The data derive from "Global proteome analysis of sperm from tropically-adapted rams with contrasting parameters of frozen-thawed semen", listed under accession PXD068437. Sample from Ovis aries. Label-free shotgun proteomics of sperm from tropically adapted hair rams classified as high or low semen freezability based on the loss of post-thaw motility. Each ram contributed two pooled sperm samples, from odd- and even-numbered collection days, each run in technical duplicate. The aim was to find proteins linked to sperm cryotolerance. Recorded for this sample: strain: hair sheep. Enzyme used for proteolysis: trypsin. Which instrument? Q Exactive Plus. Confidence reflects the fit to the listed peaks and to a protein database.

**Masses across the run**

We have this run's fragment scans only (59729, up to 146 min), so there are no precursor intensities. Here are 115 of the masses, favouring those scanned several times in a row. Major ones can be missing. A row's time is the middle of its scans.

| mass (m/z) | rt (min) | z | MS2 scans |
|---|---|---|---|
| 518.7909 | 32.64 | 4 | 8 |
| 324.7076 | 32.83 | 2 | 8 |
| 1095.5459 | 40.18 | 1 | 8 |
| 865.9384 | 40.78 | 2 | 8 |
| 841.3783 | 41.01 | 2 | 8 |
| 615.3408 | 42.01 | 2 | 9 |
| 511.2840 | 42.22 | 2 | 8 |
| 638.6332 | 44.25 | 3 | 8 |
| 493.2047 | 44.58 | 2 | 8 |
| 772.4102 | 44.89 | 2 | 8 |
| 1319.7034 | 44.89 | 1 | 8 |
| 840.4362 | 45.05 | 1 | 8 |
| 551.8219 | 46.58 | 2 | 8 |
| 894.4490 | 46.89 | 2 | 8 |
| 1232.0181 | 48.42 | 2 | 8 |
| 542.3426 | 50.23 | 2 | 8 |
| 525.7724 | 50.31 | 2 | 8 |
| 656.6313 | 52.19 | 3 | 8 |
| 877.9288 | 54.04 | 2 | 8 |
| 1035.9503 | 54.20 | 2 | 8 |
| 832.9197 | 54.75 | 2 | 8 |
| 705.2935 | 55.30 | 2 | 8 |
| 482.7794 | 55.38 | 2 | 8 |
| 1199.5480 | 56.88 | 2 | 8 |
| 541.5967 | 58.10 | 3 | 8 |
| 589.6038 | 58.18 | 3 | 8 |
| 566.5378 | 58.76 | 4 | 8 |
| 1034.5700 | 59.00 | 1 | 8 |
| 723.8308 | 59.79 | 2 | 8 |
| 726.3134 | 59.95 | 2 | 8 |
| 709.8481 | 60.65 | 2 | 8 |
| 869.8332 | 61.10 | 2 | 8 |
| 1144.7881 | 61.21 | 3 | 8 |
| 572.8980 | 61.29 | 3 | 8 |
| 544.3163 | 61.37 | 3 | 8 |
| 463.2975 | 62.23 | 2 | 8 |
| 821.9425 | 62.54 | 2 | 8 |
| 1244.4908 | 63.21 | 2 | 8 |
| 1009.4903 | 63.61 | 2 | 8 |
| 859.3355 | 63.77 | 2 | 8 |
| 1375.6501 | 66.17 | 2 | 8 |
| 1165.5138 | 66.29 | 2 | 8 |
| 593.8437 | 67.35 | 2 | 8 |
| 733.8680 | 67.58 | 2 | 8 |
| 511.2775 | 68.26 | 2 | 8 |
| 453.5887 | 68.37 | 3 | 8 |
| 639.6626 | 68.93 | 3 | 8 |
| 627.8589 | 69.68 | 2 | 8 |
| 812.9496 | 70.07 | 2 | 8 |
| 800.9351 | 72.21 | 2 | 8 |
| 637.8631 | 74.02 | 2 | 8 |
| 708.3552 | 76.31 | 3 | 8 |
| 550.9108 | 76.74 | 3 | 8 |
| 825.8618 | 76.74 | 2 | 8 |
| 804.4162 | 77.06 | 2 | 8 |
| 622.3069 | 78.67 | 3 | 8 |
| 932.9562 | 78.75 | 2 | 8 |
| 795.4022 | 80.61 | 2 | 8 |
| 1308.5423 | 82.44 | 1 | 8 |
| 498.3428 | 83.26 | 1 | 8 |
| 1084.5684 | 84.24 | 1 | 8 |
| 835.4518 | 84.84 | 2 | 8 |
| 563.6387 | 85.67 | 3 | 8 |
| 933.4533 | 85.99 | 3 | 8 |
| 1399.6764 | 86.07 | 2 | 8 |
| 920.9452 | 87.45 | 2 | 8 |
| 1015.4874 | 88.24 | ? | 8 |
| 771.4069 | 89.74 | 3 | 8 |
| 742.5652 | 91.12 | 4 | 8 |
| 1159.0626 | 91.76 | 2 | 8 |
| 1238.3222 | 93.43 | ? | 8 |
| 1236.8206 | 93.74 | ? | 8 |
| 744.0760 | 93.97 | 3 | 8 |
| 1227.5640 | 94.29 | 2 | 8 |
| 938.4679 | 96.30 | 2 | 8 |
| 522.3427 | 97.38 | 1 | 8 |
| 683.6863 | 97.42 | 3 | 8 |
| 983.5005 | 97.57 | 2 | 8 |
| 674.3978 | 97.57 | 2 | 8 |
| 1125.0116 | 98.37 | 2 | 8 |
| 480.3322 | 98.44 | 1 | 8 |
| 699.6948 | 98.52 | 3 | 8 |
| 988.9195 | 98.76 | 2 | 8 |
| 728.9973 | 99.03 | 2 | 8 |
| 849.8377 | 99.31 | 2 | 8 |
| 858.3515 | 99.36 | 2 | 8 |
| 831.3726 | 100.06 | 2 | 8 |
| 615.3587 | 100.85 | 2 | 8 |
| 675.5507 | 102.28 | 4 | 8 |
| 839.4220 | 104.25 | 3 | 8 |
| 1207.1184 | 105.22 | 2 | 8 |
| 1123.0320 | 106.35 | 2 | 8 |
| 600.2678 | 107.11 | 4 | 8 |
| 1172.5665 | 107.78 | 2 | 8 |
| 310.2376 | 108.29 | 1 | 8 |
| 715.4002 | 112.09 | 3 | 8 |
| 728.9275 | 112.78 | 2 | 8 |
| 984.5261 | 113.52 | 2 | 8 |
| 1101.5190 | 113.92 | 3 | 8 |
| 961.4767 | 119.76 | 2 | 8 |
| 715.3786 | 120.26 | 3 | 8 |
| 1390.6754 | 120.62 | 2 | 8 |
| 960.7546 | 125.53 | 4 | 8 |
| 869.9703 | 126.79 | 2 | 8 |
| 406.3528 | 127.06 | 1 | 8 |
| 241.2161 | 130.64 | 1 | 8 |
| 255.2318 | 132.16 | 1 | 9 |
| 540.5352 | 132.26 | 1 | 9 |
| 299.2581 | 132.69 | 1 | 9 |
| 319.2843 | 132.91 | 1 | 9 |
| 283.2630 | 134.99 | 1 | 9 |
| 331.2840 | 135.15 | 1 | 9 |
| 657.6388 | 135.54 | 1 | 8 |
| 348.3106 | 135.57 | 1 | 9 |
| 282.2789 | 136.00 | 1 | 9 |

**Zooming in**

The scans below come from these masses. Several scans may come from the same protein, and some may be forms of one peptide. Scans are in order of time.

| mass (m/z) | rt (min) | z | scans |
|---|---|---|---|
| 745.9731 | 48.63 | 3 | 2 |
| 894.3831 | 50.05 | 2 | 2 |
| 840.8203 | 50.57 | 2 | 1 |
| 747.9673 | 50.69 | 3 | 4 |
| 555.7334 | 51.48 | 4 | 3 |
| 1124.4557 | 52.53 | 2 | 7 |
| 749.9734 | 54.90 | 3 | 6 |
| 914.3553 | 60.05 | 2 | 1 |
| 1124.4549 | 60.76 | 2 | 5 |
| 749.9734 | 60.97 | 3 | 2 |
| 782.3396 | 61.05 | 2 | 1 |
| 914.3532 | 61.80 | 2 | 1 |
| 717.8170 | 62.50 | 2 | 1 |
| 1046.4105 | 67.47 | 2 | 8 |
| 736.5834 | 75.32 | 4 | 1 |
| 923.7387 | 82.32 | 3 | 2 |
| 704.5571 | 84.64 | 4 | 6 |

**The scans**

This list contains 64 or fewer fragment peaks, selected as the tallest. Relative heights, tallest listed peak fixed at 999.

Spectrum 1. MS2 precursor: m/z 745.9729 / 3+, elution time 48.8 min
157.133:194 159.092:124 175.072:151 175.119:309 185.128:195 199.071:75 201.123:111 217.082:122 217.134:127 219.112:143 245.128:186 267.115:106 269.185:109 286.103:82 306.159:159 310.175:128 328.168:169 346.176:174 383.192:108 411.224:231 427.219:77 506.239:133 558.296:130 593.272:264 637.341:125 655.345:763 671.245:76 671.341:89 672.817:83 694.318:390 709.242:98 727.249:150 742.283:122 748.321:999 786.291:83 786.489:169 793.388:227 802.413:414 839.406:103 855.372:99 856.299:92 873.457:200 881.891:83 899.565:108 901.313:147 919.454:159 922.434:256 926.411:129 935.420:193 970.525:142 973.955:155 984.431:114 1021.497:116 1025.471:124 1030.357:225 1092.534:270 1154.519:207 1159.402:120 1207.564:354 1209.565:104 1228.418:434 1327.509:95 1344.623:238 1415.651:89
First choice: unidentified

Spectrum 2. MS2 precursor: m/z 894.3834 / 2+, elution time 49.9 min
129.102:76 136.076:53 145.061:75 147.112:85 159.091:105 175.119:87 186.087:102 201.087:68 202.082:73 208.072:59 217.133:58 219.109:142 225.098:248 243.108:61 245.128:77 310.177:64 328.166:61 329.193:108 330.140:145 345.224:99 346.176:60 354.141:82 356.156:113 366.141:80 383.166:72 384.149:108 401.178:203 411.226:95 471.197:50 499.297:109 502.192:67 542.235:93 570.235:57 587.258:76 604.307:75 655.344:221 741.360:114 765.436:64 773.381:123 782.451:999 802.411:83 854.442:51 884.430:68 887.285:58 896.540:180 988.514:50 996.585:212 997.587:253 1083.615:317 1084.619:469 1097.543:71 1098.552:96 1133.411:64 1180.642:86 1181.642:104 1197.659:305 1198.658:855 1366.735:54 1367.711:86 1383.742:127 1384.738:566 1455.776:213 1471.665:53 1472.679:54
First choice: SHEDEEC[Carbamidomethyl]VFPFTYK
Estimated confidence: strong, 90%
From: Binder of sperm 1 (rsvp14, B7VBV2)
Assigned peaks:
129.102: y(1)-H2O
136.076: Imm-Y
147.112: y(1)
225.098: b(2)
310.177: y(2)
354.141: b(3)
411.226: y(3)
655.344: y(5)
802.411: y(6)
887.285: b(7)
1133.411: b(9)

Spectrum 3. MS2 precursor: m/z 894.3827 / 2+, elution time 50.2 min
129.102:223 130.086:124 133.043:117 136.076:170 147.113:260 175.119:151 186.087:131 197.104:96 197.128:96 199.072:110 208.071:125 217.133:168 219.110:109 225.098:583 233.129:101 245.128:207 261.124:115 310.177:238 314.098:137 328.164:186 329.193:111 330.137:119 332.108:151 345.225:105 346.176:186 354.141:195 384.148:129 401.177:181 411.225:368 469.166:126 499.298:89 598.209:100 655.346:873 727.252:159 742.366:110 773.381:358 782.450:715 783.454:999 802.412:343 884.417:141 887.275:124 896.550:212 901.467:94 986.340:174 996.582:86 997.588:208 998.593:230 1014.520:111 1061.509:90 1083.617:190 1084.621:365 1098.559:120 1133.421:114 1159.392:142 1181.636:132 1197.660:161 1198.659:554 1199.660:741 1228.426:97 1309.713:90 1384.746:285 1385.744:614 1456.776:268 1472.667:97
Same precursor as scan 2 and at about the same time. Recurring here: that scan's b(3), b(7), b(9), y(1), y(2), y(3), y(5) and y(6).
First choice: SHEDEEC[Carbamidomethyl]VFPFTYK
Estimated confidence: very strong, 99%
From: Binder of sperm 1 (rsvp14, B7VBV2)
Assigned peaks:
129.102: y(1)-H2O
130.086: y(1)-NH3
133.043: Imm-C(cam)
136.076: Imm-Y
147.113: y(1)
197.104: a(2)
225.098: b(2)
310.177: y(2)
328.164: internal PFT-H2O
346.176: internal PFT
354.141: b(3)
411.225: y(3)
469.166: b(4)
598.209: b(5)
655.346: y(5)
727.252: b(6)
802.412: y(6)
887.275: b(7)
986.340: b(8)
1061.509: y(8)
1133.421: b(9)

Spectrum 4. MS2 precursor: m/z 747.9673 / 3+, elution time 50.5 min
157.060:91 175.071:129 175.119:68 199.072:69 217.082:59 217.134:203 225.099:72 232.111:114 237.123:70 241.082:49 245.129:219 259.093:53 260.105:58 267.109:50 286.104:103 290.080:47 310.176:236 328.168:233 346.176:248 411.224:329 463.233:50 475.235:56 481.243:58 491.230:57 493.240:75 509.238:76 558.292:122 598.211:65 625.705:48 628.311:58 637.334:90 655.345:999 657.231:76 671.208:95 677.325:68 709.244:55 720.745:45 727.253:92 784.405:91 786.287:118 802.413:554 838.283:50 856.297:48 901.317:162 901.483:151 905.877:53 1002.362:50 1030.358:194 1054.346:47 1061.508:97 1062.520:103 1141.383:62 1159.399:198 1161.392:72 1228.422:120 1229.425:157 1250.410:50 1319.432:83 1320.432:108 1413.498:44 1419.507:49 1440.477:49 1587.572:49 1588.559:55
First choice: not identified

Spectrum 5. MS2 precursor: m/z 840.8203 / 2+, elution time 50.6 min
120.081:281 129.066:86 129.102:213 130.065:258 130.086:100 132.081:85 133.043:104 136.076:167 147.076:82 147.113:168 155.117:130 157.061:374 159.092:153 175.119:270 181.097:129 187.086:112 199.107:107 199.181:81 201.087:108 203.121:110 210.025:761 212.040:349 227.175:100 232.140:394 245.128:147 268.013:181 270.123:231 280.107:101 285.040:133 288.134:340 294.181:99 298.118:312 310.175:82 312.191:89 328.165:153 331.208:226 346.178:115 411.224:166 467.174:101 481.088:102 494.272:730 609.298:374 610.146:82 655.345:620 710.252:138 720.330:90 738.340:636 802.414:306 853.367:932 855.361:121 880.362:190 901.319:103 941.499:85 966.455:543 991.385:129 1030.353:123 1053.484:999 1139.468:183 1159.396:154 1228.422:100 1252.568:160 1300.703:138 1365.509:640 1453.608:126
First choice: SSEESHEDEEC[Carbamidomethyl]VFP
Estimated confidence: weak, 60%
From: Binder of sperm 1 (rsvp14, B7VBV2), if the peptide is right
Assigned peaks:
120.081: Imm-F
133.043: Imm-C(cam)
147.076: a(2)
157.061: b(2)-H2O
245.128: y(2)-H2O
901.319: b(8)
1030.353: b(9)
1159.396: b(10)

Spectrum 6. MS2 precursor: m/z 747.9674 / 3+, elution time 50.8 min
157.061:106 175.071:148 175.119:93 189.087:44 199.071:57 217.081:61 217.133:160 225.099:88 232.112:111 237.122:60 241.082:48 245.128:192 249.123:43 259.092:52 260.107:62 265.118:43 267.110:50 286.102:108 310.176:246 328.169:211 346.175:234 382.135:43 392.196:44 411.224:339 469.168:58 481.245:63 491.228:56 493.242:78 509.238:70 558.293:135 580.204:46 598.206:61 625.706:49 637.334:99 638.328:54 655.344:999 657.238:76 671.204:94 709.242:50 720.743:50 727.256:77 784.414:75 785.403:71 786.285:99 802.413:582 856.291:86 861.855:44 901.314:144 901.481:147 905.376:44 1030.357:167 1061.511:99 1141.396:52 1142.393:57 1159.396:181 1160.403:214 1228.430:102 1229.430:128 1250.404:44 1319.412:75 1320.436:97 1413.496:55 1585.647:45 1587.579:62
First choice: no confident match

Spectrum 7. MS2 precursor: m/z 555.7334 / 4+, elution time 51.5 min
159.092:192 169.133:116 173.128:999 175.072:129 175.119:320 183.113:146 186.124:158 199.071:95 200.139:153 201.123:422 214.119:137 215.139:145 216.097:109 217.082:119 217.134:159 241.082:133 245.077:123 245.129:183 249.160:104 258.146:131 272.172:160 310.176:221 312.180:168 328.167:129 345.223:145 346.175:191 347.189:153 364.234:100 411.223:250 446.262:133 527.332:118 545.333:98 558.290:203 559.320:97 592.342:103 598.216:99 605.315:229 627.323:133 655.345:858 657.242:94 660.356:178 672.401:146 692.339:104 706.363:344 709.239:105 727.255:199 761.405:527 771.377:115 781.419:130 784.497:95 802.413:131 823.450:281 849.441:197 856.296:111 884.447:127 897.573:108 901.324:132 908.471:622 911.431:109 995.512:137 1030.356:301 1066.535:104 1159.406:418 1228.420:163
Relative to scan 2, this peptide measures about 432.15 Da heavier. The peaks in common include scan 2's y(2), y(3), y(5) and y(6). Shifted by that mass: that scan's b(2) to 657.242 (b(6) here).
First choice: SSEESHEDEEC[Carbamidomethyl]VFPFTYK
Estimated confidence: very strong, 99%
From: Binder of sperm 1 (rsvp14, B7VBV2)
Assigned peaks:
175.072: b(2)
310.176: y(2)
328.167: internal PFT-H2O
346.175: internal PFT
411.223: y(3)
558.290: y(4)
655.345: y(5)
657.242: b(6)
802.413: y(6)
884.447: y(7)-NH3
901.324: b(8)
1030.356: b(9)
1159.406: b(10)
Apparently also in the isolation window: SLFTDVVAEK [z=2] - b(2) 201.123, y(3) 347.189, y(4) 446.262, y(5) 545.333, y(6) 660.356, y(7) 761.405, y(8) 908.471

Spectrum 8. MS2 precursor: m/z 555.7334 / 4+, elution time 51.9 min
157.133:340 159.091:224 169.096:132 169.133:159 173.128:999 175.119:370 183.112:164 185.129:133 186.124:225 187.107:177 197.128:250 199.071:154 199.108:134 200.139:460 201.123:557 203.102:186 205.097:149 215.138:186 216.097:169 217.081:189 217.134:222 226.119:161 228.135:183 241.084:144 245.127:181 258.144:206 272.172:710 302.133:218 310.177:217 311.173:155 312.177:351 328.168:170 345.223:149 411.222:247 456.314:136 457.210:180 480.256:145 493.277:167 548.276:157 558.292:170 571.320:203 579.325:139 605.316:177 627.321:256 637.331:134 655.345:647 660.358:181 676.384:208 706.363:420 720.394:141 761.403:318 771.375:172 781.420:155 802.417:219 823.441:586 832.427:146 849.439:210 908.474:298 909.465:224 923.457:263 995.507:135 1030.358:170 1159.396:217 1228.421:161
Same precursor as scan 7 and at about the same time. The peaks in common include that scan's b(9), b(10), y(2), y(3), y(4), y(5) and y(6).
First choice: SSEESHEDEEC[Carbamidomethyl]VFPFTYK
Estimated confidence: strong, 90%
From: Binder of sperm 1 (rsvp14, B7VBV2)
Assigned peaks:
310.177: y(2)
411.222: y(3)
558.292: y(4)
637.331: y(5)-H2O
655.345: y(5)
802.417: y(6)
1030.358: b(9)
1159.396: b(10)

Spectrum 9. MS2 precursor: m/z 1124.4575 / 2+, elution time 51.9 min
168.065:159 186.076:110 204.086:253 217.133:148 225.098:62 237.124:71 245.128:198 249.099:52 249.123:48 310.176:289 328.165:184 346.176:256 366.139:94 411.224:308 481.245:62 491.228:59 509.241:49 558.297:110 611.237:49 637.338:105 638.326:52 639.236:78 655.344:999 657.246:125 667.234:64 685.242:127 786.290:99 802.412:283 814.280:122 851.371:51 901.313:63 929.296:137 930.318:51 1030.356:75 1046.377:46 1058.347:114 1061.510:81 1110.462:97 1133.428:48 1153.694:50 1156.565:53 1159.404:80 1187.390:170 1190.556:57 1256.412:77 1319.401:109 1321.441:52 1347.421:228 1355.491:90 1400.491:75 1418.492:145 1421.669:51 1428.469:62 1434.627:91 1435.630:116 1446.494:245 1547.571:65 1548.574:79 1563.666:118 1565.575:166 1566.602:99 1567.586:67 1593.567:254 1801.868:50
First choice: S[Formyl]SEESHEDEEC[Carbamidomethyl]VFPFTYK
Estimated confidence: very weak, 30%
Alternatives: SS[Formyl]EESHEDEEC[Carbamidomethyl]VFPFTYK, very weak, 30%; SSEES[Formyl]HEDEEC[Carbamidomethyl]VFPFTYK, very weak, 25%
Positional isomers that this scan does not fully resolve.
From: Binder of sperm 1 (rsvp14, B7VBV2)
Assigned peaks (best match):
217.133: internal FP-CO
225.098: internal SH
245.128: internal FP
249.123: internal FT
310.176: y(2)
328.165: internal PFT-H2O
346.176: internal PFT
411.224: y(3)
509.241: internal PFTY
558.297: y(4)
637.338: y(5)-H2O
638.326: y(5)-NH3
655.344: y(5)
657.246: a(6)
667.234: b(6)-H2O
685.242: b(6)
786.290: a(7)
802.412: y(6)
814.280: b(7)
1030.356: a(9)
1058.347: b(9)
1061.510: y(8)
1159.404: a(10)
1187.390: b(10)
1190.556: y(9)
1347.421: b(11)
1418.492: a(12)
1428.469: b(12)-H2O
1434.627: y(11)
1435.630: y(11) 13C
1446.494: b(12)
1563.666: y(12)
1565.575: a(13)
1593.567: b(13)

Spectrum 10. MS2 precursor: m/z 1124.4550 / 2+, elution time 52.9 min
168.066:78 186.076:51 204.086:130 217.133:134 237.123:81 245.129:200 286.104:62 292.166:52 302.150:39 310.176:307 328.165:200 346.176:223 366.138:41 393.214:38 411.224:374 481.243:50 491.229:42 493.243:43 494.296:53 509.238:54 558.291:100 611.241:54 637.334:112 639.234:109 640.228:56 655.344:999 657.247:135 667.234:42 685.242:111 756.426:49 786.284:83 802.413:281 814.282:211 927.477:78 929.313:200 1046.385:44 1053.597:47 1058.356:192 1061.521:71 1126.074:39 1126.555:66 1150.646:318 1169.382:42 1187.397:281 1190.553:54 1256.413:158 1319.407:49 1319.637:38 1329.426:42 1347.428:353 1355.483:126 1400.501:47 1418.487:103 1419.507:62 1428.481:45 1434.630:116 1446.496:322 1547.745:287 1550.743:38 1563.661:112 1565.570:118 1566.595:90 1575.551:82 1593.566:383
Against scan 7, this peptide measures about 27.99 Da heavier. Shared peaks include that scan's y(2), y(3), y(4), y(5) and y(6). Shifted by that mass: scan 7's b(6) to 685.242, b(8) to 929.313, b(9) to 1058.356, b(10) to 1187.397.
First choice: SSEES[Formyl]HEDEEC[Carbamidomethyl]VFPFTYK
Estimated confidence: moderate, 75%
From: Binder of sperm 1 (rsvp14, B7VBV2), if the peptide is right
Assigned peaks:
217.133: internal FP-CO
245.129: internal FP
286.104: b(3)-H2O
292.166: y(2)-H2O
310.176: y(2)
328.165: internal PFT-H2O
346.176: internal PFT
393.214: y(3)-H2O
411.224: y(3)
493.243: internal FPFT
509.238: internal PFTY
558.291: y(4)
637.334: y(5)-H2O
655.344: y(5)
657.247: a(6)
667.234: b(6)-H2O
685.242: b(6)
786.284: a(7)
802.413: y(6)
814.282: b(7)
929.313: b(8)
1058.356: b(9)
1061.521: y(8)
1169.382: b(10)-H2O
1187.397: b(10)
1190.553: y(9)
1329.426: b(11)-H2O
1347.428: b(11)
1428.481: b(12)-H2O
1434.630: y(11)
1446.496: b(12)
1563.661: y(12)
1565.570: a(13)
1575.551: b(13)-H2O
1593.566: b(13)

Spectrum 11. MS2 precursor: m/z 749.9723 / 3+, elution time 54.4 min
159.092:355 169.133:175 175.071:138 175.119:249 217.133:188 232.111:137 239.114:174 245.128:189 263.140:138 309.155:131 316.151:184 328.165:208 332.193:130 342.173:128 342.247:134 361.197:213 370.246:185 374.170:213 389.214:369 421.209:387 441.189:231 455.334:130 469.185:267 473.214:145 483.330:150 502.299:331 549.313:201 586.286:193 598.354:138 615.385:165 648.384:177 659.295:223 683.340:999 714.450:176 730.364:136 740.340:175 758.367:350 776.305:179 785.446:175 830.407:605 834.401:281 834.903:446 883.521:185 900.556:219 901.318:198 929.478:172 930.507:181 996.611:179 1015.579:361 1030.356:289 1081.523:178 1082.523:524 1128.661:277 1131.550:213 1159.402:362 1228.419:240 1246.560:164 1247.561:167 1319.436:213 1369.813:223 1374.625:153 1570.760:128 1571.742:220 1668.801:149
First choice: SSEESHEDEEC[Carbamidomethyl]VFPFT[Formyl]YK
Estimated confidence: very weak, 30%
Alternatives: SSEESHEDEEC[Carbamidomethyl]VFPFTYK[Formyl], very weak, 5%
Positional isomers that this scan does not fully resolve.
From: Binder of sperm 1 (rsvp14, B7VBV2), if the peptide is right
Assigned peaks (best match):
175.071: b(2)
342.173: y(5) 2+
374.170: internal PFT[Formyl]
421.209: y(3)-H2O
586.286: y(4)
683.340: y(5)
830.407: y(6)
901.318: b(8)
929.478: y(7)
1030.356: b(9)
1159.402: b(10)
1319.436: b(11)

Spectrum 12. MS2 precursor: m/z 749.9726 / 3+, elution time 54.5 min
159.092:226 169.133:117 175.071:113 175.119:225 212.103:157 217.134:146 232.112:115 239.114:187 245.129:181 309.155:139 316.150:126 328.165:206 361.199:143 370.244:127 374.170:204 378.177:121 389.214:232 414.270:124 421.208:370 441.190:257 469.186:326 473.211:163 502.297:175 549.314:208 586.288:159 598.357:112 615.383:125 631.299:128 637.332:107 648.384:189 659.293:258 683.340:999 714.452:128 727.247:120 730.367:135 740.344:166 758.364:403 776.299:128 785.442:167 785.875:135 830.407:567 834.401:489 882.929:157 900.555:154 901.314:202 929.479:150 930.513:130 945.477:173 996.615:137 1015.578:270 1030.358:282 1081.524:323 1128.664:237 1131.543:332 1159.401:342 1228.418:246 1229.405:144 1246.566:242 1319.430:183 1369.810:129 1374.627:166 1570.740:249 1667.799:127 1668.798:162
First choice: SSEESHEDEEC[Carbamidomethyl]VFPFT[Formyl]YK
Estimated confidence: very weak, 30%
Alternatives: SSEESHEDEEC[Carbamidomethyl]VFPFTYK[Formyl], very weak, 5%
Positional isomers that this scan does not fully resolve.
From: Binder of sperm 1 (rsvp14, B7VBV2), if the peptide is right
Assigned peaks (best match):
175.071: b(2)
374.170: internal PFT[Formyl]
421.208: y(3)-H2O
586.288: y(4)
683.340: y(5)
830.407: y(6)
901.314: b(8)
929.479: y(7)
1030.358: b(9)
1159.401: b(10)
1319.430: b(11)

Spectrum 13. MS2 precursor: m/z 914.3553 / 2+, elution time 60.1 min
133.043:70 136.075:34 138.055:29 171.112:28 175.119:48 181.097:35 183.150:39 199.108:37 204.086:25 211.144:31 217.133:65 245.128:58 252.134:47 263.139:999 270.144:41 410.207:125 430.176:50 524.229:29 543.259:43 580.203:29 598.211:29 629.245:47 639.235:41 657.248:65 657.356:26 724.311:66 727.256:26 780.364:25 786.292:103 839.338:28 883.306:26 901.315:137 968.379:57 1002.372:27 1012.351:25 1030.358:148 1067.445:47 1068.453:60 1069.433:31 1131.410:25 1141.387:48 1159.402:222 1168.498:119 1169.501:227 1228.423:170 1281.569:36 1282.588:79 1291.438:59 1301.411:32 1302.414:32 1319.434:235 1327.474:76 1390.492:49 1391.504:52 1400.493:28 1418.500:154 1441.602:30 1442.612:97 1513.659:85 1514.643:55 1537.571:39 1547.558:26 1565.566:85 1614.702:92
Against scan 7, the neutral mass is about 392.21 Da lighter. Recurring here: scan 7's b(6), b(8), b(9) and b(10). Shifted by that mass: scan 7's y(5) to 263.139 (y(2) here), y(6) to 410.207 (y(3) here).
First choice: SSEESHEDEEC[Carbamidomethyl]VFPF
Estimated confidence: very strong, 99%
From: Binder of sperm 1 (rsvp14, B7VBV2)
Assigned peaks:
133.043: Imm-C(cam)
245.128: y(2)-H2O
263.139: y(2)
410.207: y(3)
580.203: b(10) 2+
639.235: b(6)-H2O
657.248: b(6)
786.292: b(7)
883.306: b(8)-H2O
901.315: b(8)
1012.351: b(9)-H2O
1030.358: b(9)
1131.410: a(10)
1141.387: b(10)-H2O
1159.402: b(10)
1291.438: a(11)
1301.411: b(11)-H2O
1302.414: b(11)-H2O 13C
1319.434: b(11)
1400.493: b(12)-H2O
1418.500: b(12)
1537.571: a(13)
1547.558: b(13)-H2O
1565.566: b(13)

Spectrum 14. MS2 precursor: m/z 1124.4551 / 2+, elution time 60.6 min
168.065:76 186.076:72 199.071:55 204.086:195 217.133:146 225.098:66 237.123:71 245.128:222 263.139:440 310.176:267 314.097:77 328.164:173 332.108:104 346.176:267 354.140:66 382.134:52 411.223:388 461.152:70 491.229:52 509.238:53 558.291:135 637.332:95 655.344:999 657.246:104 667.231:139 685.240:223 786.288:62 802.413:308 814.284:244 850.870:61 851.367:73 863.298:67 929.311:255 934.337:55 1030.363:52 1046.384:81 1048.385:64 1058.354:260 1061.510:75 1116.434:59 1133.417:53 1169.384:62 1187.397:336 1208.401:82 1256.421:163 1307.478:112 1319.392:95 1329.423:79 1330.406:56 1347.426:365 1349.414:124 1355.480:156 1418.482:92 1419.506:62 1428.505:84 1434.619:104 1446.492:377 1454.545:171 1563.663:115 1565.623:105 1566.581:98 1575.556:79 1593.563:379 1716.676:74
First choice: S[Formyl]SEESHEDEEC[Carbamidomethyl]VFPFTYK
Estimated confidence: weak, 45%
Alternatives: SS[Formyl]EESHEDEEC[Carbamidomethyl]VFPFTYK, weak, 45%
Positional isomers that this scan does not fully resolve.
From: Binder of sperm 1 (rsvp14, B7VBV2)
Assigned peaks (best match):
217.133: internal FP-CO
225.098: internal SH
245.128: internal FP
310.176: y(2)
314.097: b(3)-H2O
328.164: internal PFT-H2O
332.108: b(3)
346.176: internal PFT
354.140: internal ESH
382.134: internal HED
411.223: y(3)
461.152: b(4)
509.238: internal PFTY
558.291: y(4)
637.332: y(5)-H2O
655.344: y(5)
657.246: a(6)
667.231: b(6)-H2O
685.240: b(6)
786.288: a(7)
802.413: y(6)
814.284: b(7)
850.870: y(13) 2+
851.367: y(13) 2+ 13C
929.311: b(8)
1030.363: a(9)
1058.354: b(9)
1061.510: y(8)
1169.384: b(10)-H2O
1187.397: b(10)
1329.423: b(11)-H2O
1347.426: b(11)
1434.619: y(11)
1446.492: b(12)
1563.663: y(12)
1575.556: b(13)-H2O
1593.563: b(13)

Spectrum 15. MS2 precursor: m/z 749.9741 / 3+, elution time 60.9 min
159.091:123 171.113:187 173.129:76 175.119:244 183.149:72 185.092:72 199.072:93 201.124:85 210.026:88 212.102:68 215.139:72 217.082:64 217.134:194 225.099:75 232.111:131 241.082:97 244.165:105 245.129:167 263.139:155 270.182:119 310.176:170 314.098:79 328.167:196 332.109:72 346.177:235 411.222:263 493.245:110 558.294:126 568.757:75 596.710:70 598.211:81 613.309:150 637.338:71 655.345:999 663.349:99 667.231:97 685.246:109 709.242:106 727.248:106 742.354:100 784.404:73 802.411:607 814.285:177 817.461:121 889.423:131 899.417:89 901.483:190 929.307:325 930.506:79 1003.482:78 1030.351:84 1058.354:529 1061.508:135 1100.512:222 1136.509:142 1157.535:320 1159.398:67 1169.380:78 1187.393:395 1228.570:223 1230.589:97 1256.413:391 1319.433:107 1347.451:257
First choice: S[Formyl]SEESHEDEEC[Carbamidomethyl]VFPFTYK
Estimated confidence: very weak, 35%
Alternatives: SS[Formyl]EESHEDEEC[Carbamidomethyl]VFPFTYK, very weak, 35%; [Formyl]-SSEESHEDEEC[Carbamidomethyl]VFPFTYK, very weak, 20%
Positional isomers that this scan does not fully resolve.
From: Binder of sperm 1 (rsvp14, B7VBV2)
Assigned peaks (best match):
199.072: internal SE-H2O
217.082: internal SE
217.134: internal FP-CO
225.099: internal SH
245.129: internal FP
310.176: y(2)
314.098: b(3)-H2O
328.167: internal PFT-H2O
332.109: b(3)
346.177: internal PFT
411.222: y(3)
493.245: internal FPFT
558.294: y(4)
637.338: y(5)-H2O
655.345: y(5)
667.231: b(6)-H2O
685.246: b(6)
784.404: y(6)-H2O
802.411: y(6)
814.285: b(7)
901.483: y(7)
929.307: b(8)
1058.354: b(9)
1061.508: y(8)
1159.398: a(10)
1169.380: b(10)-H2O
1187.393: b(10)
1319.433: a(11)
1347.451: b(11)

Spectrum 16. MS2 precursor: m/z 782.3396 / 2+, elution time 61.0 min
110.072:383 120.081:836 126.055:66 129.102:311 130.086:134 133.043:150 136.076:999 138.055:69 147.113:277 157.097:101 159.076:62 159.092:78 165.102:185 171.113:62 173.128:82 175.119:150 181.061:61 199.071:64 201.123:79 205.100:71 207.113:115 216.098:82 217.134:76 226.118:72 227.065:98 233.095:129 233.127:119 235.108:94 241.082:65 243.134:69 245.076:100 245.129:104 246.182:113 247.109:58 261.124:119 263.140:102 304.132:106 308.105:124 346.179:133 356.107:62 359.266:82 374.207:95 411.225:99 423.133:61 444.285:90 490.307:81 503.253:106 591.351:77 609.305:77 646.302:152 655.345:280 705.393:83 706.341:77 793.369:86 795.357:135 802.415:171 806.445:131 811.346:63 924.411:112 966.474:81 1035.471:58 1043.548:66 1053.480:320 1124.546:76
Compared with scan 3, this peptide measures about 224.09 Da lighter. Recurring here: that scan's y(1), y(3), y(5) and y(6). Moved by the same mass: that scan's b(4) to 245.076 (b(2) here).
First choice: EDEEC[Carbamidomethyl]VFPFTYK
Estimated confidence: moderate, 75%
From: Binder of sperm 1 (rsvp14, B7VBV2), if the peptide is right
Assigned peaks:
120.081: Imm-F
129.102: y(1)-H2O
130.086: y(1)-NH3
133.043: Imm-C(cam)
136.076: Imm-Y
147.113: y(1)
227.065: b(2)-H2O
245.076: b(2)
346.179: internal PFT
356.107: b(3)-H2O
411.225: y(3)
655.345: y(5)
802.415: y(6)

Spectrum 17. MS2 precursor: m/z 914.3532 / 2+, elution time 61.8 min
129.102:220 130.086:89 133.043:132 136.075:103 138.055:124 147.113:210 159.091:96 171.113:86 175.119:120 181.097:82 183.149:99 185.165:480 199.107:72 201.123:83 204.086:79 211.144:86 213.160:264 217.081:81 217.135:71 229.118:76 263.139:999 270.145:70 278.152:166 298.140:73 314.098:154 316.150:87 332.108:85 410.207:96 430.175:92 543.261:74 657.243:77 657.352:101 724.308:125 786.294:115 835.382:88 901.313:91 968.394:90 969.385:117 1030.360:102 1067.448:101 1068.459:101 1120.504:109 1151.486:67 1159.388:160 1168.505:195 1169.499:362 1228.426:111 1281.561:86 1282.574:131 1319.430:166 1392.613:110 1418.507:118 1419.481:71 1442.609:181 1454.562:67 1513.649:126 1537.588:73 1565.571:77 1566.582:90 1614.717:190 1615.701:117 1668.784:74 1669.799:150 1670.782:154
The same precursor as scan 13, but 2 min later. The peaks in common include scan 13's b(8), b(9), b(10), b(11), b(12), b(13), y(2) and y(3).
First choice: SSEESHEDEEC[Carbamidomethyl]VFPF
Estimated confidence: very strong, 99%
From: Binder of sperm 1 (rsvp14, B7VBV2)
Assigned peaks:
133.043: Imm-C(cam)
263.139: y(2)
410.207: y(3)
657.243: b(6)
786.294: b(7)
901.313: b(8)
1030.360: b(9)
1159.388: b(10)
1319.430: b(11)
1418.507: b(12)
1565.571: b(13)
1566.582: b(13) 13C

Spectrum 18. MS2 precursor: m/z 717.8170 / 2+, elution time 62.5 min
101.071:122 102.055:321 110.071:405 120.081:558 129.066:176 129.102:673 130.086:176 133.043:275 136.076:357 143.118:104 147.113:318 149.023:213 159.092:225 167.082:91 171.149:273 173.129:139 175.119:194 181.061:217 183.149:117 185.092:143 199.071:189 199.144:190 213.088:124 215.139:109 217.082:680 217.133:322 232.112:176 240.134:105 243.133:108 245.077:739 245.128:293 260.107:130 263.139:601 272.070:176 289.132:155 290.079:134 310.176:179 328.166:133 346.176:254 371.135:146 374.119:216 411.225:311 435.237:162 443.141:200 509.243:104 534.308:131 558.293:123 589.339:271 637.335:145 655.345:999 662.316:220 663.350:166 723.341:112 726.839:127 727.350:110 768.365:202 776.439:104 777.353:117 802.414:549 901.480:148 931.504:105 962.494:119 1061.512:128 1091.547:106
Relative to scan 3, this peptide measures about 353.13 Da lighter. Shared peaks include that scan's y(1), y(2), y(3), y(5), y(6) and y(8). Shifted by that mass: that scan's b(5) to 245.077 (b(2) here), b(6) to 374.119 (b(3) here).
First choice: DEEC[Carbamidomethyl]VFPFTYK
Estimated confidence: very strong, 99%
From: Binder of sperm 1 (rsvp14, B7VBV2)
Assigned peaks:
102.055: Imm-E
120.081: Imm-F
129.102: y(1)-H2O
130.086: y(1)-NH3
133.043: Imm-C(cam)
136.076: Imm-Y
147.113: y(1)
217.082: a(2)
245.077: b(2)
310.176: y(2)
328.166: internal PFT-H2O
346.176: internal PFT
374.119: b(3)
411.225: y(3)
558.293: y(4)
637.335: y(5)-H2O
655.345: y(5)
802.414: y(6)
901.480: y(7)
1061.512: y(8)

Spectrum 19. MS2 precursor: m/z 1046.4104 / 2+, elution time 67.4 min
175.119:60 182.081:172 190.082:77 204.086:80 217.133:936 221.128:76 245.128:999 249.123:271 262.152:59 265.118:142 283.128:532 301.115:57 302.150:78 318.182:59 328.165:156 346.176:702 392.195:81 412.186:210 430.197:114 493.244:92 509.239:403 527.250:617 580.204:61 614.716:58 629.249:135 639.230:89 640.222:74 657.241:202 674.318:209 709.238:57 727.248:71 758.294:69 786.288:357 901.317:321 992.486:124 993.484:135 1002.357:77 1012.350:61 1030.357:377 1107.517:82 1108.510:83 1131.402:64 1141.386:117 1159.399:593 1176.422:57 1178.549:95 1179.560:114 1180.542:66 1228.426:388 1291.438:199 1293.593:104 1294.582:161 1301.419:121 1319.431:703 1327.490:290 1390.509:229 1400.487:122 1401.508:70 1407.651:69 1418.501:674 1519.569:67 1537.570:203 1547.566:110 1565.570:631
Against scan 7, the neutral mass is about 128.10 Da lighter. Shared peaks include that scan's b(6), b(8), b(9) and b(10). Moved by the same mass: scan 7's y(2) to 182.081 (y(1) here), y(3) to 283.128 (y(2) here), y(4) to 430.197 (y(3) here), y(5) to 527.250 (y(4) here), y(6) to 674.318 (y(5) here).
First choice: SSEESHEDEEC[Carbamidomethyl]VFPFTY
Estimated confidence: very strong, 99%
From: Binder of sperm 1 (rsvp14, B7VBV2)
Assigned peaks:
182.081: y(1)
217.133: internal FP-CO
221.128: internal FT-CO
245.128: internal FP
249.123: internal FT
265.118: y(2)-H2O
283.128: y(2)
328.165: internal PFT-H2O
346.176: internal PFT
392.195: internal FPF
412.186: y(3)-H2O
430.197: y(3)
493.244: internal FPFT
509.239: y(4)-H2O
527.250: y(4)
580.204: b(10) 2+
629.249: a(6)
639.230: b(6)-H2O
657.241: b(6)
674.318: y(5)
758.294: a(7)
786.288: b(7)
901.317: b(8)
1002.357: a(9)
1012.350: b(9)-H2O
1030.357: b(9)
1131.402: a(10)
1141.386: b(10)-H2O
1159.399: b(10)
1291.438: a(11)
1301.419: b(11)-H2O
1319.431: b(11)
1390.509: a(12)
1400.487: b(12)-H2O
1418.501: b(12)
1537.570: a(13)
1547.566: b(13)-H2O
1565.570: b(13)

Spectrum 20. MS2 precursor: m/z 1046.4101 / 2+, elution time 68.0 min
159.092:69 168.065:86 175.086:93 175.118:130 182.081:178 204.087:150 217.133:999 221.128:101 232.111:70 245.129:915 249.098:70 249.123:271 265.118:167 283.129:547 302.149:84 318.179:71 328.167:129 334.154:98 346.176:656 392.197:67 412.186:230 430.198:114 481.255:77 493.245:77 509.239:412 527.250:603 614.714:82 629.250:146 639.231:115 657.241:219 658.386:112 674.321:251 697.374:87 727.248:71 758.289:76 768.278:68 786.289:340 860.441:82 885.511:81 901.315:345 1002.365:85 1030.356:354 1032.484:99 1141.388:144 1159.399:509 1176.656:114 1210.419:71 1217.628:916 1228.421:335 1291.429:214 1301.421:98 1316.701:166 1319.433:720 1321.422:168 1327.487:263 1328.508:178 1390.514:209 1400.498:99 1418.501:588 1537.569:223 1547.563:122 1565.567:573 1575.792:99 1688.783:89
Same precursor as scan 19. Shared peaks include scan 19's b(11), b(12), b(13), y(1), y(2), y(3), y(4) and y(5).
First choice: SSEESHEDEEC[Carbamidomethyl]VFPFTY
Estimated confidence: very strong, 99%
From: Binder of sperm 1 (rsvp14, B7VBV2)
Assigned peaks:
182.081: y(1)
217.133: internal FP-CO
221.128: internal FT-CO
245.129: internal FP
249.123: internal FT
265.118: y(2)-H2O
283.129: y(2)
328.167: internal PFT-H2O
346.176: internal PFT
392.197: internal FPF
412.186: y(3)-H2O
430.198: y(3)
493.245: internal FPFT
509.239: y(4)-H2O
527.250: y(4)
629.250: a(6)
639.231: b(6)-H2O
657.241: b(6)
674.321: y(5)
758.289: a(7)
768.278: b(7)-H2O
786.289: b(7)
901.315: b(8)
1002.365: a(9)
1030.356: b(9)
1141.388: b(10)-H2O
1159.399: b(10)
1291.429: a(11)
1301.421: b(11)-H2O
1319.433: b(11)
1400.498: b(12)-H2O
1418.501: b(12)
1537.569: a(13)
1547.563: b(13)-H2O
1565.567: b(13)

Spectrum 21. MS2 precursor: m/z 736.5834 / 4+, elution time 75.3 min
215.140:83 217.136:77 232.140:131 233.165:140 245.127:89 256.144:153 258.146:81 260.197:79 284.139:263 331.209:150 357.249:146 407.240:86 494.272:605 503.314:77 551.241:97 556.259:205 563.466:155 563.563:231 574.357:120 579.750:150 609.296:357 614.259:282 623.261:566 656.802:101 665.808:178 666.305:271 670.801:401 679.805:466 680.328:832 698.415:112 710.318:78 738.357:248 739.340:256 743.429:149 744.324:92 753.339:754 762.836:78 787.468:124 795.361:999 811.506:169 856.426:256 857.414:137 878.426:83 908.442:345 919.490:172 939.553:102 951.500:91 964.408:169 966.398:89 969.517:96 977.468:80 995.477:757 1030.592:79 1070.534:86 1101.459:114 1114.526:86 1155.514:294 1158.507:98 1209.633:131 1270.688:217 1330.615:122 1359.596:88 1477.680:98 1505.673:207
First choice: RHFDC[Carbamidomethyl]TFHGSIFPWC[Carbamidomethyl]SLDADYVGR
Estimated confidence: very strong, 99%
From: Binder of sperm 1 (rsvp14, B7VBV2)
Assigned peaks:
232.140: y(2)
245.127: internal FP
256.144: internal PW-CO
258.146: internal GSI
284.139: internal PW
331.209: y(3)
494.272: y(4)
551.241: b(8) 2+
556.259: b(4)
579.750: b(9) 2+
609.296: y(5)
614.259: b(10)-H2O 2+
623.261: b(10) 2+
670.801: b(11)-H2O 2+
679.805: b(11) 2+
680.328: y(6)
744.324: b(12)-H2O 2+
753.339: b(12) 2+
795.361: y(7)
908.442: y(8)
964.408: b(7)
966.398: b(15)-NH3 2+
977.468: y(9)-H2O
995.477: y(9)
1101.459: b(8)
1114.526: y(19) 2+
1155.514: y(10)
1158.507: b(9)
1477.680: a(12)
1505.673: b(12)

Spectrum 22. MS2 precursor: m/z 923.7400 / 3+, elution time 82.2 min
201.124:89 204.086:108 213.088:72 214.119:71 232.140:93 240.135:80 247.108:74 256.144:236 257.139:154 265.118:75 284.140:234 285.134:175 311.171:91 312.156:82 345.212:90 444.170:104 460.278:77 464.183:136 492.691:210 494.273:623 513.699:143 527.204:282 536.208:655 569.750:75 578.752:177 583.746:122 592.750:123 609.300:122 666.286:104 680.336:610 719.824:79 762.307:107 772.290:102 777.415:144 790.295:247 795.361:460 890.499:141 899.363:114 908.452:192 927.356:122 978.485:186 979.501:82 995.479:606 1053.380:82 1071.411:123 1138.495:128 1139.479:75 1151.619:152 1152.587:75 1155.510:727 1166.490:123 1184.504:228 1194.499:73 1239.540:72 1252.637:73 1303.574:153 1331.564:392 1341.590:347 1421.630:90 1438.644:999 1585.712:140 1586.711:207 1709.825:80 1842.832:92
Relative to scan 21, this peptide measures about 174.11 Da lighter. Recurring here: scan 21's y(2), y(4), y(5), y(6), y(7), y(8), y(9) and y(10). Moved by the same mass, divided by the ion's charge: that scan's b(7) to 790.295 (b(6) here), b(8) to 927.356 (b(7) here), b(8) 2+ to 464.183 (b(7) 2+ here), b(9) 2+ to 492.691 (b(8) 2+ here), b(10) 2+ to 536.208 (b(9) 2+ here).
First choice: HFD[Dehydrated]C[Carbamidomethyl]TFHGSIFPWC[Carbamidomethyl]SLDADYVGR
Estimated confidence: moderate, 75%
Alternatives: HFDC[Carbamidomethyl]T[Dehydrated]FHGSIFPWC[Carbamidomethyl]SLDADYVGR, very weak, 10%
Positional isomers that this scan does not fully resolve.
From: Binder of sperm 1 (rsvp14, B7VBV2)
Assigned peaks (best match):
201.124: internal SI
232.140: y(2)
256.144: internal PW-CO
257.139: a(2)
284.140: internal PW
285.134: b(2)
444.170: internal PWC[Carbamidomethyl]
464.183: b(7) 2+
492.691: b(8) 2+
494.273: y(4)
527.204: b(9)-H2O 2+
536.208: b(9) 2+
569.750: y(10)-NH3 2+
583.746: b(10)-H2O 2+
592.750: b(10) 2+
609.300: y(5)
666.286: b(11) 2+
680.336: y(6)
719.824: y(12) 2+
762.307: a(6)
772.290: b(6)-H2O
790.295: b(6)
795.361: y(7)
899.363: a(7)
908.452: y(8)
927.356: b(7)
995.479: y(9)
1071.411: b(9)
1155.510: y(10)
1166.490: b(10)-H2O
1184.504: b(10)
1303.574: a(11)
1331.564: b(11)
1341.590: y(11)
1438.644: y(12)
1585.712: y(13)
1586.711: y(13) 13C
1842.832: y(16)

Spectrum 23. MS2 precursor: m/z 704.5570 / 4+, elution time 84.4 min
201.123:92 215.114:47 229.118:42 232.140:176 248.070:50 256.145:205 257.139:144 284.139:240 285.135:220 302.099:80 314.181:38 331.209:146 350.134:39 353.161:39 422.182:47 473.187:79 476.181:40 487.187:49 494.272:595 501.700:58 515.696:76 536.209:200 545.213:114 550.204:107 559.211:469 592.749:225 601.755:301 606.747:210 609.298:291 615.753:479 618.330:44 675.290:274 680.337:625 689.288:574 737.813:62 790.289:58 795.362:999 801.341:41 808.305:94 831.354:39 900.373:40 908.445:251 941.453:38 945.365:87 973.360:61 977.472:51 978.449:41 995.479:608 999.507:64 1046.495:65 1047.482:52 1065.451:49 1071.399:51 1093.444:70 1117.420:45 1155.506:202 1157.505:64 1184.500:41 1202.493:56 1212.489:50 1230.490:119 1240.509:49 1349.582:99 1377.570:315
Relative to scan 21, the neutral mass is about 128.11 Da lighter. The peaks in common include that scan's y(3), y(4), y(5), y(6), y(7), y(8), y(9) and y(10). Shifted by that mass, divided by the ion's charge: scan 21's b(10) 2+ to 559.211 (b(9) 2+ here), b(11) 2+ to 615.753 (b(10) 2+ here), b(12) to 1377.570 (b(11) here), b(12) 2+ to 689.288 (b(11) 2+ here).
First choice: HFDC[Carbamidomethyl]TFHGS[Formyl]IFPWC[Carbamidomethyl]SLDADYVGR
Estimated confidence: strong, 85%
From: Binder of sperm 1 (rsvp14, B7VBV2)
Assigned peaks:
201.123: internal SL
215.114: y(2)-NH3
229.118: internal S[Formyl]I
232.140: y(2)
248.070: internal C[Carbamidomethyl]S
256.145: internal PW-CO
257.139: a(2)
284.139: internal PW
285.135: b(2)
302.099: internal DAD
314.181: y(3)-NH3
331.209: y(3)
350.134: internal ADY
473.187: b(7) 2+
476.181: internal C[Carbamidomethyl]SLD
494.272: y(4)
501.700: b(8) 2+
550.204: b(9)-H2O 2+
559.211: b(9) 2+
606.747: b(10)-H2O 2+
609.298: y(5)
615.753: b(10) 2+
680.337: y(6)
689.288: b(11) 2+
737.813: b(12) 2+
795.362: y(7)
808.305: b(6)
908.445: y(8)
945.365: b(7)
977.472: y(9)-H2O
978.449: y(9)-NH3
995.479: y(9)
1117.420: b(9)
1155.506: y(10)
1212.489: b(10)-H2O
1230.490: b(10)
1377.570: b(11)

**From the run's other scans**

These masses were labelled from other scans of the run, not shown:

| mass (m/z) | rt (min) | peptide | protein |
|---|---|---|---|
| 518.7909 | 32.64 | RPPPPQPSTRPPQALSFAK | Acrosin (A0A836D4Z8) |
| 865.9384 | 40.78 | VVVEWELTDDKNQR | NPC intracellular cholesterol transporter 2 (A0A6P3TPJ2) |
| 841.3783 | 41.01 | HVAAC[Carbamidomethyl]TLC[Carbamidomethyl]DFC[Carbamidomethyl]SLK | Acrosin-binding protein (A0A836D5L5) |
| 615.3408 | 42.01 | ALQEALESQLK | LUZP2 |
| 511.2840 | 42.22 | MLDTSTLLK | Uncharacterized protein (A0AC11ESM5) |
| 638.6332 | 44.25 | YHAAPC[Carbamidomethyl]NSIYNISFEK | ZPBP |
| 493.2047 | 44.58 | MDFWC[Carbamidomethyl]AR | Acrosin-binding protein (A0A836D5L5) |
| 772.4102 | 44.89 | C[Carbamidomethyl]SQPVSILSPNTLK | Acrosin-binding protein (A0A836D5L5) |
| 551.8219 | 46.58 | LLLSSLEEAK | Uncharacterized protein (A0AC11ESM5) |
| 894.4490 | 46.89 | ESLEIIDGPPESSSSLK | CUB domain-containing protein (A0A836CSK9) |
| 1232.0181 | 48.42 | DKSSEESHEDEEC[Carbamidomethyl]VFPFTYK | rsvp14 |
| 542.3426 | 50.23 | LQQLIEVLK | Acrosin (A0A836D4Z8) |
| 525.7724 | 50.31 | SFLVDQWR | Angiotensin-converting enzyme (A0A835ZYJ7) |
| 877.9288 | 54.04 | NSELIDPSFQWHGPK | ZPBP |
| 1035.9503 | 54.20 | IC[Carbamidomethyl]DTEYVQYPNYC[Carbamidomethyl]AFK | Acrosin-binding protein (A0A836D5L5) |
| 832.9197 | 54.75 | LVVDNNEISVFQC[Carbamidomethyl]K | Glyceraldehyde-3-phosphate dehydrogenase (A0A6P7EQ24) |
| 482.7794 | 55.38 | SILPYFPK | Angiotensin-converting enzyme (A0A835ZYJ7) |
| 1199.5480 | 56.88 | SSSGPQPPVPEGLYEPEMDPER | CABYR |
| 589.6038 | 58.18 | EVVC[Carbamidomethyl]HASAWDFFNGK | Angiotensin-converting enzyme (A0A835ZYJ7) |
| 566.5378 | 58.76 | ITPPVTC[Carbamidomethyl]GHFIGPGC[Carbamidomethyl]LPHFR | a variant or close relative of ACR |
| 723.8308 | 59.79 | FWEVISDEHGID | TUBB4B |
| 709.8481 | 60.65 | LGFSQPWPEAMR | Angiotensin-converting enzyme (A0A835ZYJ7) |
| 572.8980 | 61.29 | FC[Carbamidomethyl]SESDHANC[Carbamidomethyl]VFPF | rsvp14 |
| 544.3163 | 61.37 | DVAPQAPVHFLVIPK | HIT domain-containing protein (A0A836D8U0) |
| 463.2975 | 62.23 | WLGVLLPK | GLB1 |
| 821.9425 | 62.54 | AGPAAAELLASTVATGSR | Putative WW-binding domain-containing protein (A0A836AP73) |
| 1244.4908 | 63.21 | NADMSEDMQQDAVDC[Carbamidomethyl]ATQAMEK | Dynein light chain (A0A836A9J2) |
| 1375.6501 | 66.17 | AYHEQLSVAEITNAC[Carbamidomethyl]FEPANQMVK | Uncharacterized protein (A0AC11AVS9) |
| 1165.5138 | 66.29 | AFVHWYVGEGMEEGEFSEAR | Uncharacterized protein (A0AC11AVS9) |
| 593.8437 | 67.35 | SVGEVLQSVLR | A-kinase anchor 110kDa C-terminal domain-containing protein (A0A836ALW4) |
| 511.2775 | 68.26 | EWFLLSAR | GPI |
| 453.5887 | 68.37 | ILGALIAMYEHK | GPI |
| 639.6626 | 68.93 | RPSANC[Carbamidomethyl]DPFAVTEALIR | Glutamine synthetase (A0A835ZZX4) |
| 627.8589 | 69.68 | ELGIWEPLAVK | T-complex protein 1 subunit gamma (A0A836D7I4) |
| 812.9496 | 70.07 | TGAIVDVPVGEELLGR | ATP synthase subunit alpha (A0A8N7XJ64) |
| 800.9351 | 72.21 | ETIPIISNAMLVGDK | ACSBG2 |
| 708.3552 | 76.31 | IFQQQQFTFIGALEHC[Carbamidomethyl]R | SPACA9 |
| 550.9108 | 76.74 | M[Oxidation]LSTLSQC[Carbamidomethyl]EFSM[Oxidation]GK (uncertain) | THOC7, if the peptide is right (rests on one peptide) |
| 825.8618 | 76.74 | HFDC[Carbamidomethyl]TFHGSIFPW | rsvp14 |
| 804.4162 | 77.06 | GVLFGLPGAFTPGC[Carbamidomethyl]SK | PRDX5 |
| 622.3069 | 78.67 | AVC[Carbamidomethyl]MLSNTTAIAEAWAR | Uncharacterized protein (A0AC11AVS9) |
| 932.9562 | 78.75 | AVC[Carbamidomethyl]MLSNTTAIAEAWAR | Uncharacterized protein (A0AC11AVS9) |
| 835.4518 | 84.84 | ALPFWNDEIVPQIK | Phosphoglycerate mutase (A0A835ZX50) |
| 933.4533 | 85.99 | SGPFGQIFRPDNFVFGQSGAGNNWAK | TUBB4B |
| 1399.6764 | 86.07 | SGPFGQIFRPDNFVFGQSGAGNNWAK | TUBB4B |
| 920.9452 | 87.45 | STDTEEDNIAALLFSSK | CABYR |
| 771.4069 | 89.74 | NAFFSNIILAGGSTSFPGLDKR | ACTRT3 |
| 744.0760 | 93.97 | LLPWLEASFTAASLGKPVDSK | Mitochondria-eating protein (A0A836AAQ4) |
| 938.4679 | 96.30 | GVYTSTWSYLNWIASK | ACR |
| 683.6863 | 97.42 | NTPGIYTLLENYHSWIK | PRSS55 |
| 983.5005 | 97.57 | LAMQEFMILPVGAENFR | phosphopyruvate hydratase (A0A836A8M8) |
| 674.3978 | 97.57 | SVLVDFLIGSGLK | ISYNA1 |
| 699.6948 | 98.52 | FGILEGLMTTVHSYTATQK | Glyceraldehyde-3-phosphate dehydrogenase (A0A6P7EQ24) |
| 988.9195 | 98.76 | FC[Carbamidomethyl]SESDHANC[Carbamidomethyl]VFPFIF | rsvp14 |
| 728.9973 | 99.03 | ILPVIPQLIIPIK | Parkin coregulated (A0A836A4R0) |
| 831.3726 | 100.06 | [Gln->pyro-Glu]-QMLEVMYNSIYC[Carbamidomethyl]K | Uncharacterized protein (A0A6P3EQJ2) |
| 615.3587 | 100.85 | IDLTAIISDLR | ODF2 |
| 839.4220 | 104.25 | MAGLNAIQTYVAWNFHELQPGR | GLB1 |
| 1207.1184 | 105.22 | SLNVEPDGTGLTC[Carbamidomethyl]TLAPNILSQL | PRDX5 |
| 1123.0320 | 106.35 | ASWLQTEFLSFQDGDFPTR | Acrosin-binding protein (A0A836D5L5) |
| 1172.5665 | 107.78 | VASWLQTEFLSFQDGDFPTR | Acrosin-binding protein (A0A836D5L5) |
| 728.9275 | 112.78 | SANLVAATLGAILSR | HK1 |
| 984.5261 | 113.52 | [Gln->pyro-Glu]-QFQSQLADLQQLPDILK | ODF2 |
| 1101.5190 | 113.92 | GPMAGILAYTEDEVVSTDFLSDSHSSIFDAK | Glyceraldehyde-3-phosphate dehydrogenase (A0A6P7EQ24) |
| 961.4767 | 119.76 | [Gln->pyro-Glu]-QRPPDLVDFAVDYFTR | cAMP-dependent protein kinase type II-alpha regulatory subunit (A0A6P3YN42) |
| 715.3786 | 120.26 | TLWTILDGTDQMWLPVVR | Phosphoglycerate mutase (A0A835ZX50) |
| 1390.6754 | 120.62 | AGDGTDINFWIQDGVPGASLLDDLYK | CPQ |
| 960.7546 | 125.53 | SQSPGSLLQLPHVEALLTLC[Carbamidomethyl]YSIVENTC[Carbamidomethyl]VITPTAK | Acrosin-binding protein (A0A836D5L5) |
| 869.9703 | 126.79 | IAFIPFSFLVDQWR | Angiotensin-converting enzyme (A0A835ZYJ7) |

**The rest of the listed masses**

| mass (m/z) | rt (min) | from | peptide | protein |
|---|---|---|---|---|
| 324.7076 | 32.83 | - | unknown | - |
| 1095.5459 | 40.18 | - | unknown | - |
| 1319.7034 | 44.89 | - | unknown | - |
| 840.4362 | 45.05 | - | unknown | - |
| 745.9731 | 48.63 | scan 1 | unknown | - |
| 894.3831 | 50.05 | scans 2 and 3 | SHEDEEC[Carbamidomethyl]VFPFTYK | rsvp14 |
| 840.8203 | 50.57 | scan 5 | SSEESHEDEEC[Carbamidomethyl]VFP (uncertain) | rsvp14, if the peptide is right |
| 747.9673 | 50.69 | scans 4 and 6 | unknown | - |
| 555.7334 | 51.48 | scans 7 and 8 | SSEESHEDEEC[Carbamidomethyl]VFPFTYK | rsvp14 |
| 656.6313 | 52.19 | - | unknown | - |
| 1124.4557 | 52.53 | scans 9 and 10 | SSEES[Formyl]HEDEEC[Carbamidomethyl]VFPFTYK (uncertain) | rsvp14, if the peptide is right |
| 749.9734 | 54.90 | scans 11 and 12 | SSEESHEDEEC[Carbamidomethyl]VFPFT[Formyl]YK (only a guess) | rsvp14, if the peptide is right |
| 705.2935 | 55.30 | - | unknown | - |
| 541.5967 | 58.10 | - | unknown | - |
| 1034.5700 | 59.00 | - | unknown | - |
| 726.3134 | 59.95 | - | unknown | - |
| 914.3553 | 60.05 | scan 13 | SSEESHEDEEC[Carbamidomethyl]VFPF | rsvp14 |
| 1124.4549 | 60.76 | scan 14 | S[Formyl]SEESHEDEEC[Carbamidomethyl]VFPFTYK (site uncertain) | rsvp14 |
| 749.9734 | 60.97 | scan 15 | S[Formyl]SEESHEDEEC[Carbamidomethyl]VFPFTYK (site uncertain) | rsvp14 |
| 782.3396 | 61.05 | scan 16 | EDEEC[Carbamidomethyl]VFPFTYK (uncertain) | rsvp14, if the peptide is right |
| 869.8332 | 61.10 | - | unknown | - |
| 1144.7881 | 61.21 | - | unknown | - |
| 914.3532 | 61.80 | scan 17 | SSEESHEDEEC[Carbamidomethyl]VFPF | rsvp14 |
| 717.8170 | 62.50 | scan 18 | DEEC[Carbamidomethyl]VFPFTYK | rsvp14 |
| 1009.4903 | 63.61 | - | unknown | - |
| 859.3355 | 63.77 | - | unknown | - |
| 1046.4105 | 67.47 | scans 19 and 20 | SSEESHEDEEC[Carbamidomethyl]VFPFTY | rsvp14 |
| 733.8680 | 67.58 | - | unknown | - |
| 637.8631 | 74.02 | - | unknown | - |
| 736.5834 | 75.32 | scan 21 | RHFDC[Carbamidomethyl]TFHGSIFPWC[Carbamidomethyl]SLDADYVGR | rsvp14 |
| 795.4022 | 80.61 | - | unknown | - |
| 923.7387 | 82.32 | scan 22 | HFD[Dehydrated]C[Carbamidomethyl]TFHGSIFPWC[Carbamidomethyl]SLDADYVGR (site uncertain) | rsvp14 |
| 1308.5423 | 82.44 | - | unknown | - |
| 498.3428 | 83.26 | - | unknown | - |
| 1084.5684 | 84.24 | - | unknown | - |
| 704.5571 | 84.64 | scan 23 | HFDC[Carbamidomethyl]TFHGS[Formyl]IFPWC[Carbamidomethyl]SLDADYVGR | rsvp14 |
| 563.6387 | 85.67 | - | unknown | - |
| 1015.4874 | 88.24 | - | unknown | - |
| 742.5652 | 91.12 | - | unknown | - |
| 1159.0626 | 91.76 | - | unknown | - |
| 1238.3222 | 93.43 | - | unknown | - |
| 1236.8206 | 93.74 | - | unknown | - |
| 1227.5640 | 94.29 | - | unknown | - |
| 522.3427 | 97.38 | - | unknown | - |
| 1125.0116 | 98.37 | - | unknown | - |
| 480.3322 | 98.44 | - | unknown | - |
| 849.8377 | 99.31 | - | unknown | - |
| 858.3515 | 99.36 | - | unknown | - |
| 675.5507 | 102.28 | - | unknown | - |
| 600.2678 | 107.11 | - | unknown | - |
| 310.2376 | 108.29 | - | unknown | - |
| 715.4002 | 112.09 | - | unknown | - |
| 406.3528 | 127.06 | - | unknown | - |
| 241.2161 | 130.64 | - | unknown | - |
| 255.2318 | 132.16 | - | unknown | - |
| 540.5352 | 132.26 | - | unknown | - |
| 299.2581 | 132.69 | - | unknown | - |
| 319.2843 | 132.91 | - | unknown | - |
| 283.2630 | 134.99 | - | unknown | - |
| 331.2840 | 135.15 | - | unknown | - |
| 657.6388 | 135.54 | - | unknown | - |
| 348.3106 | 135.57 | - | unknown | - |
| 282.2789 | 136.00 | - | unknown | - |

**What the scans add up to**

- Scans 2, 3, 7, 8, 9, 13, 14, 15, 17, 18, 19, 20, 21, 22 and 23: 7 peptides of Binder of sperm 1 (rsvp14, B7VBV2). These scans cover residues 34-51 and 54-77 of its 129 residues. Scans 5, 10, 11, 12 and 16 may belong here too.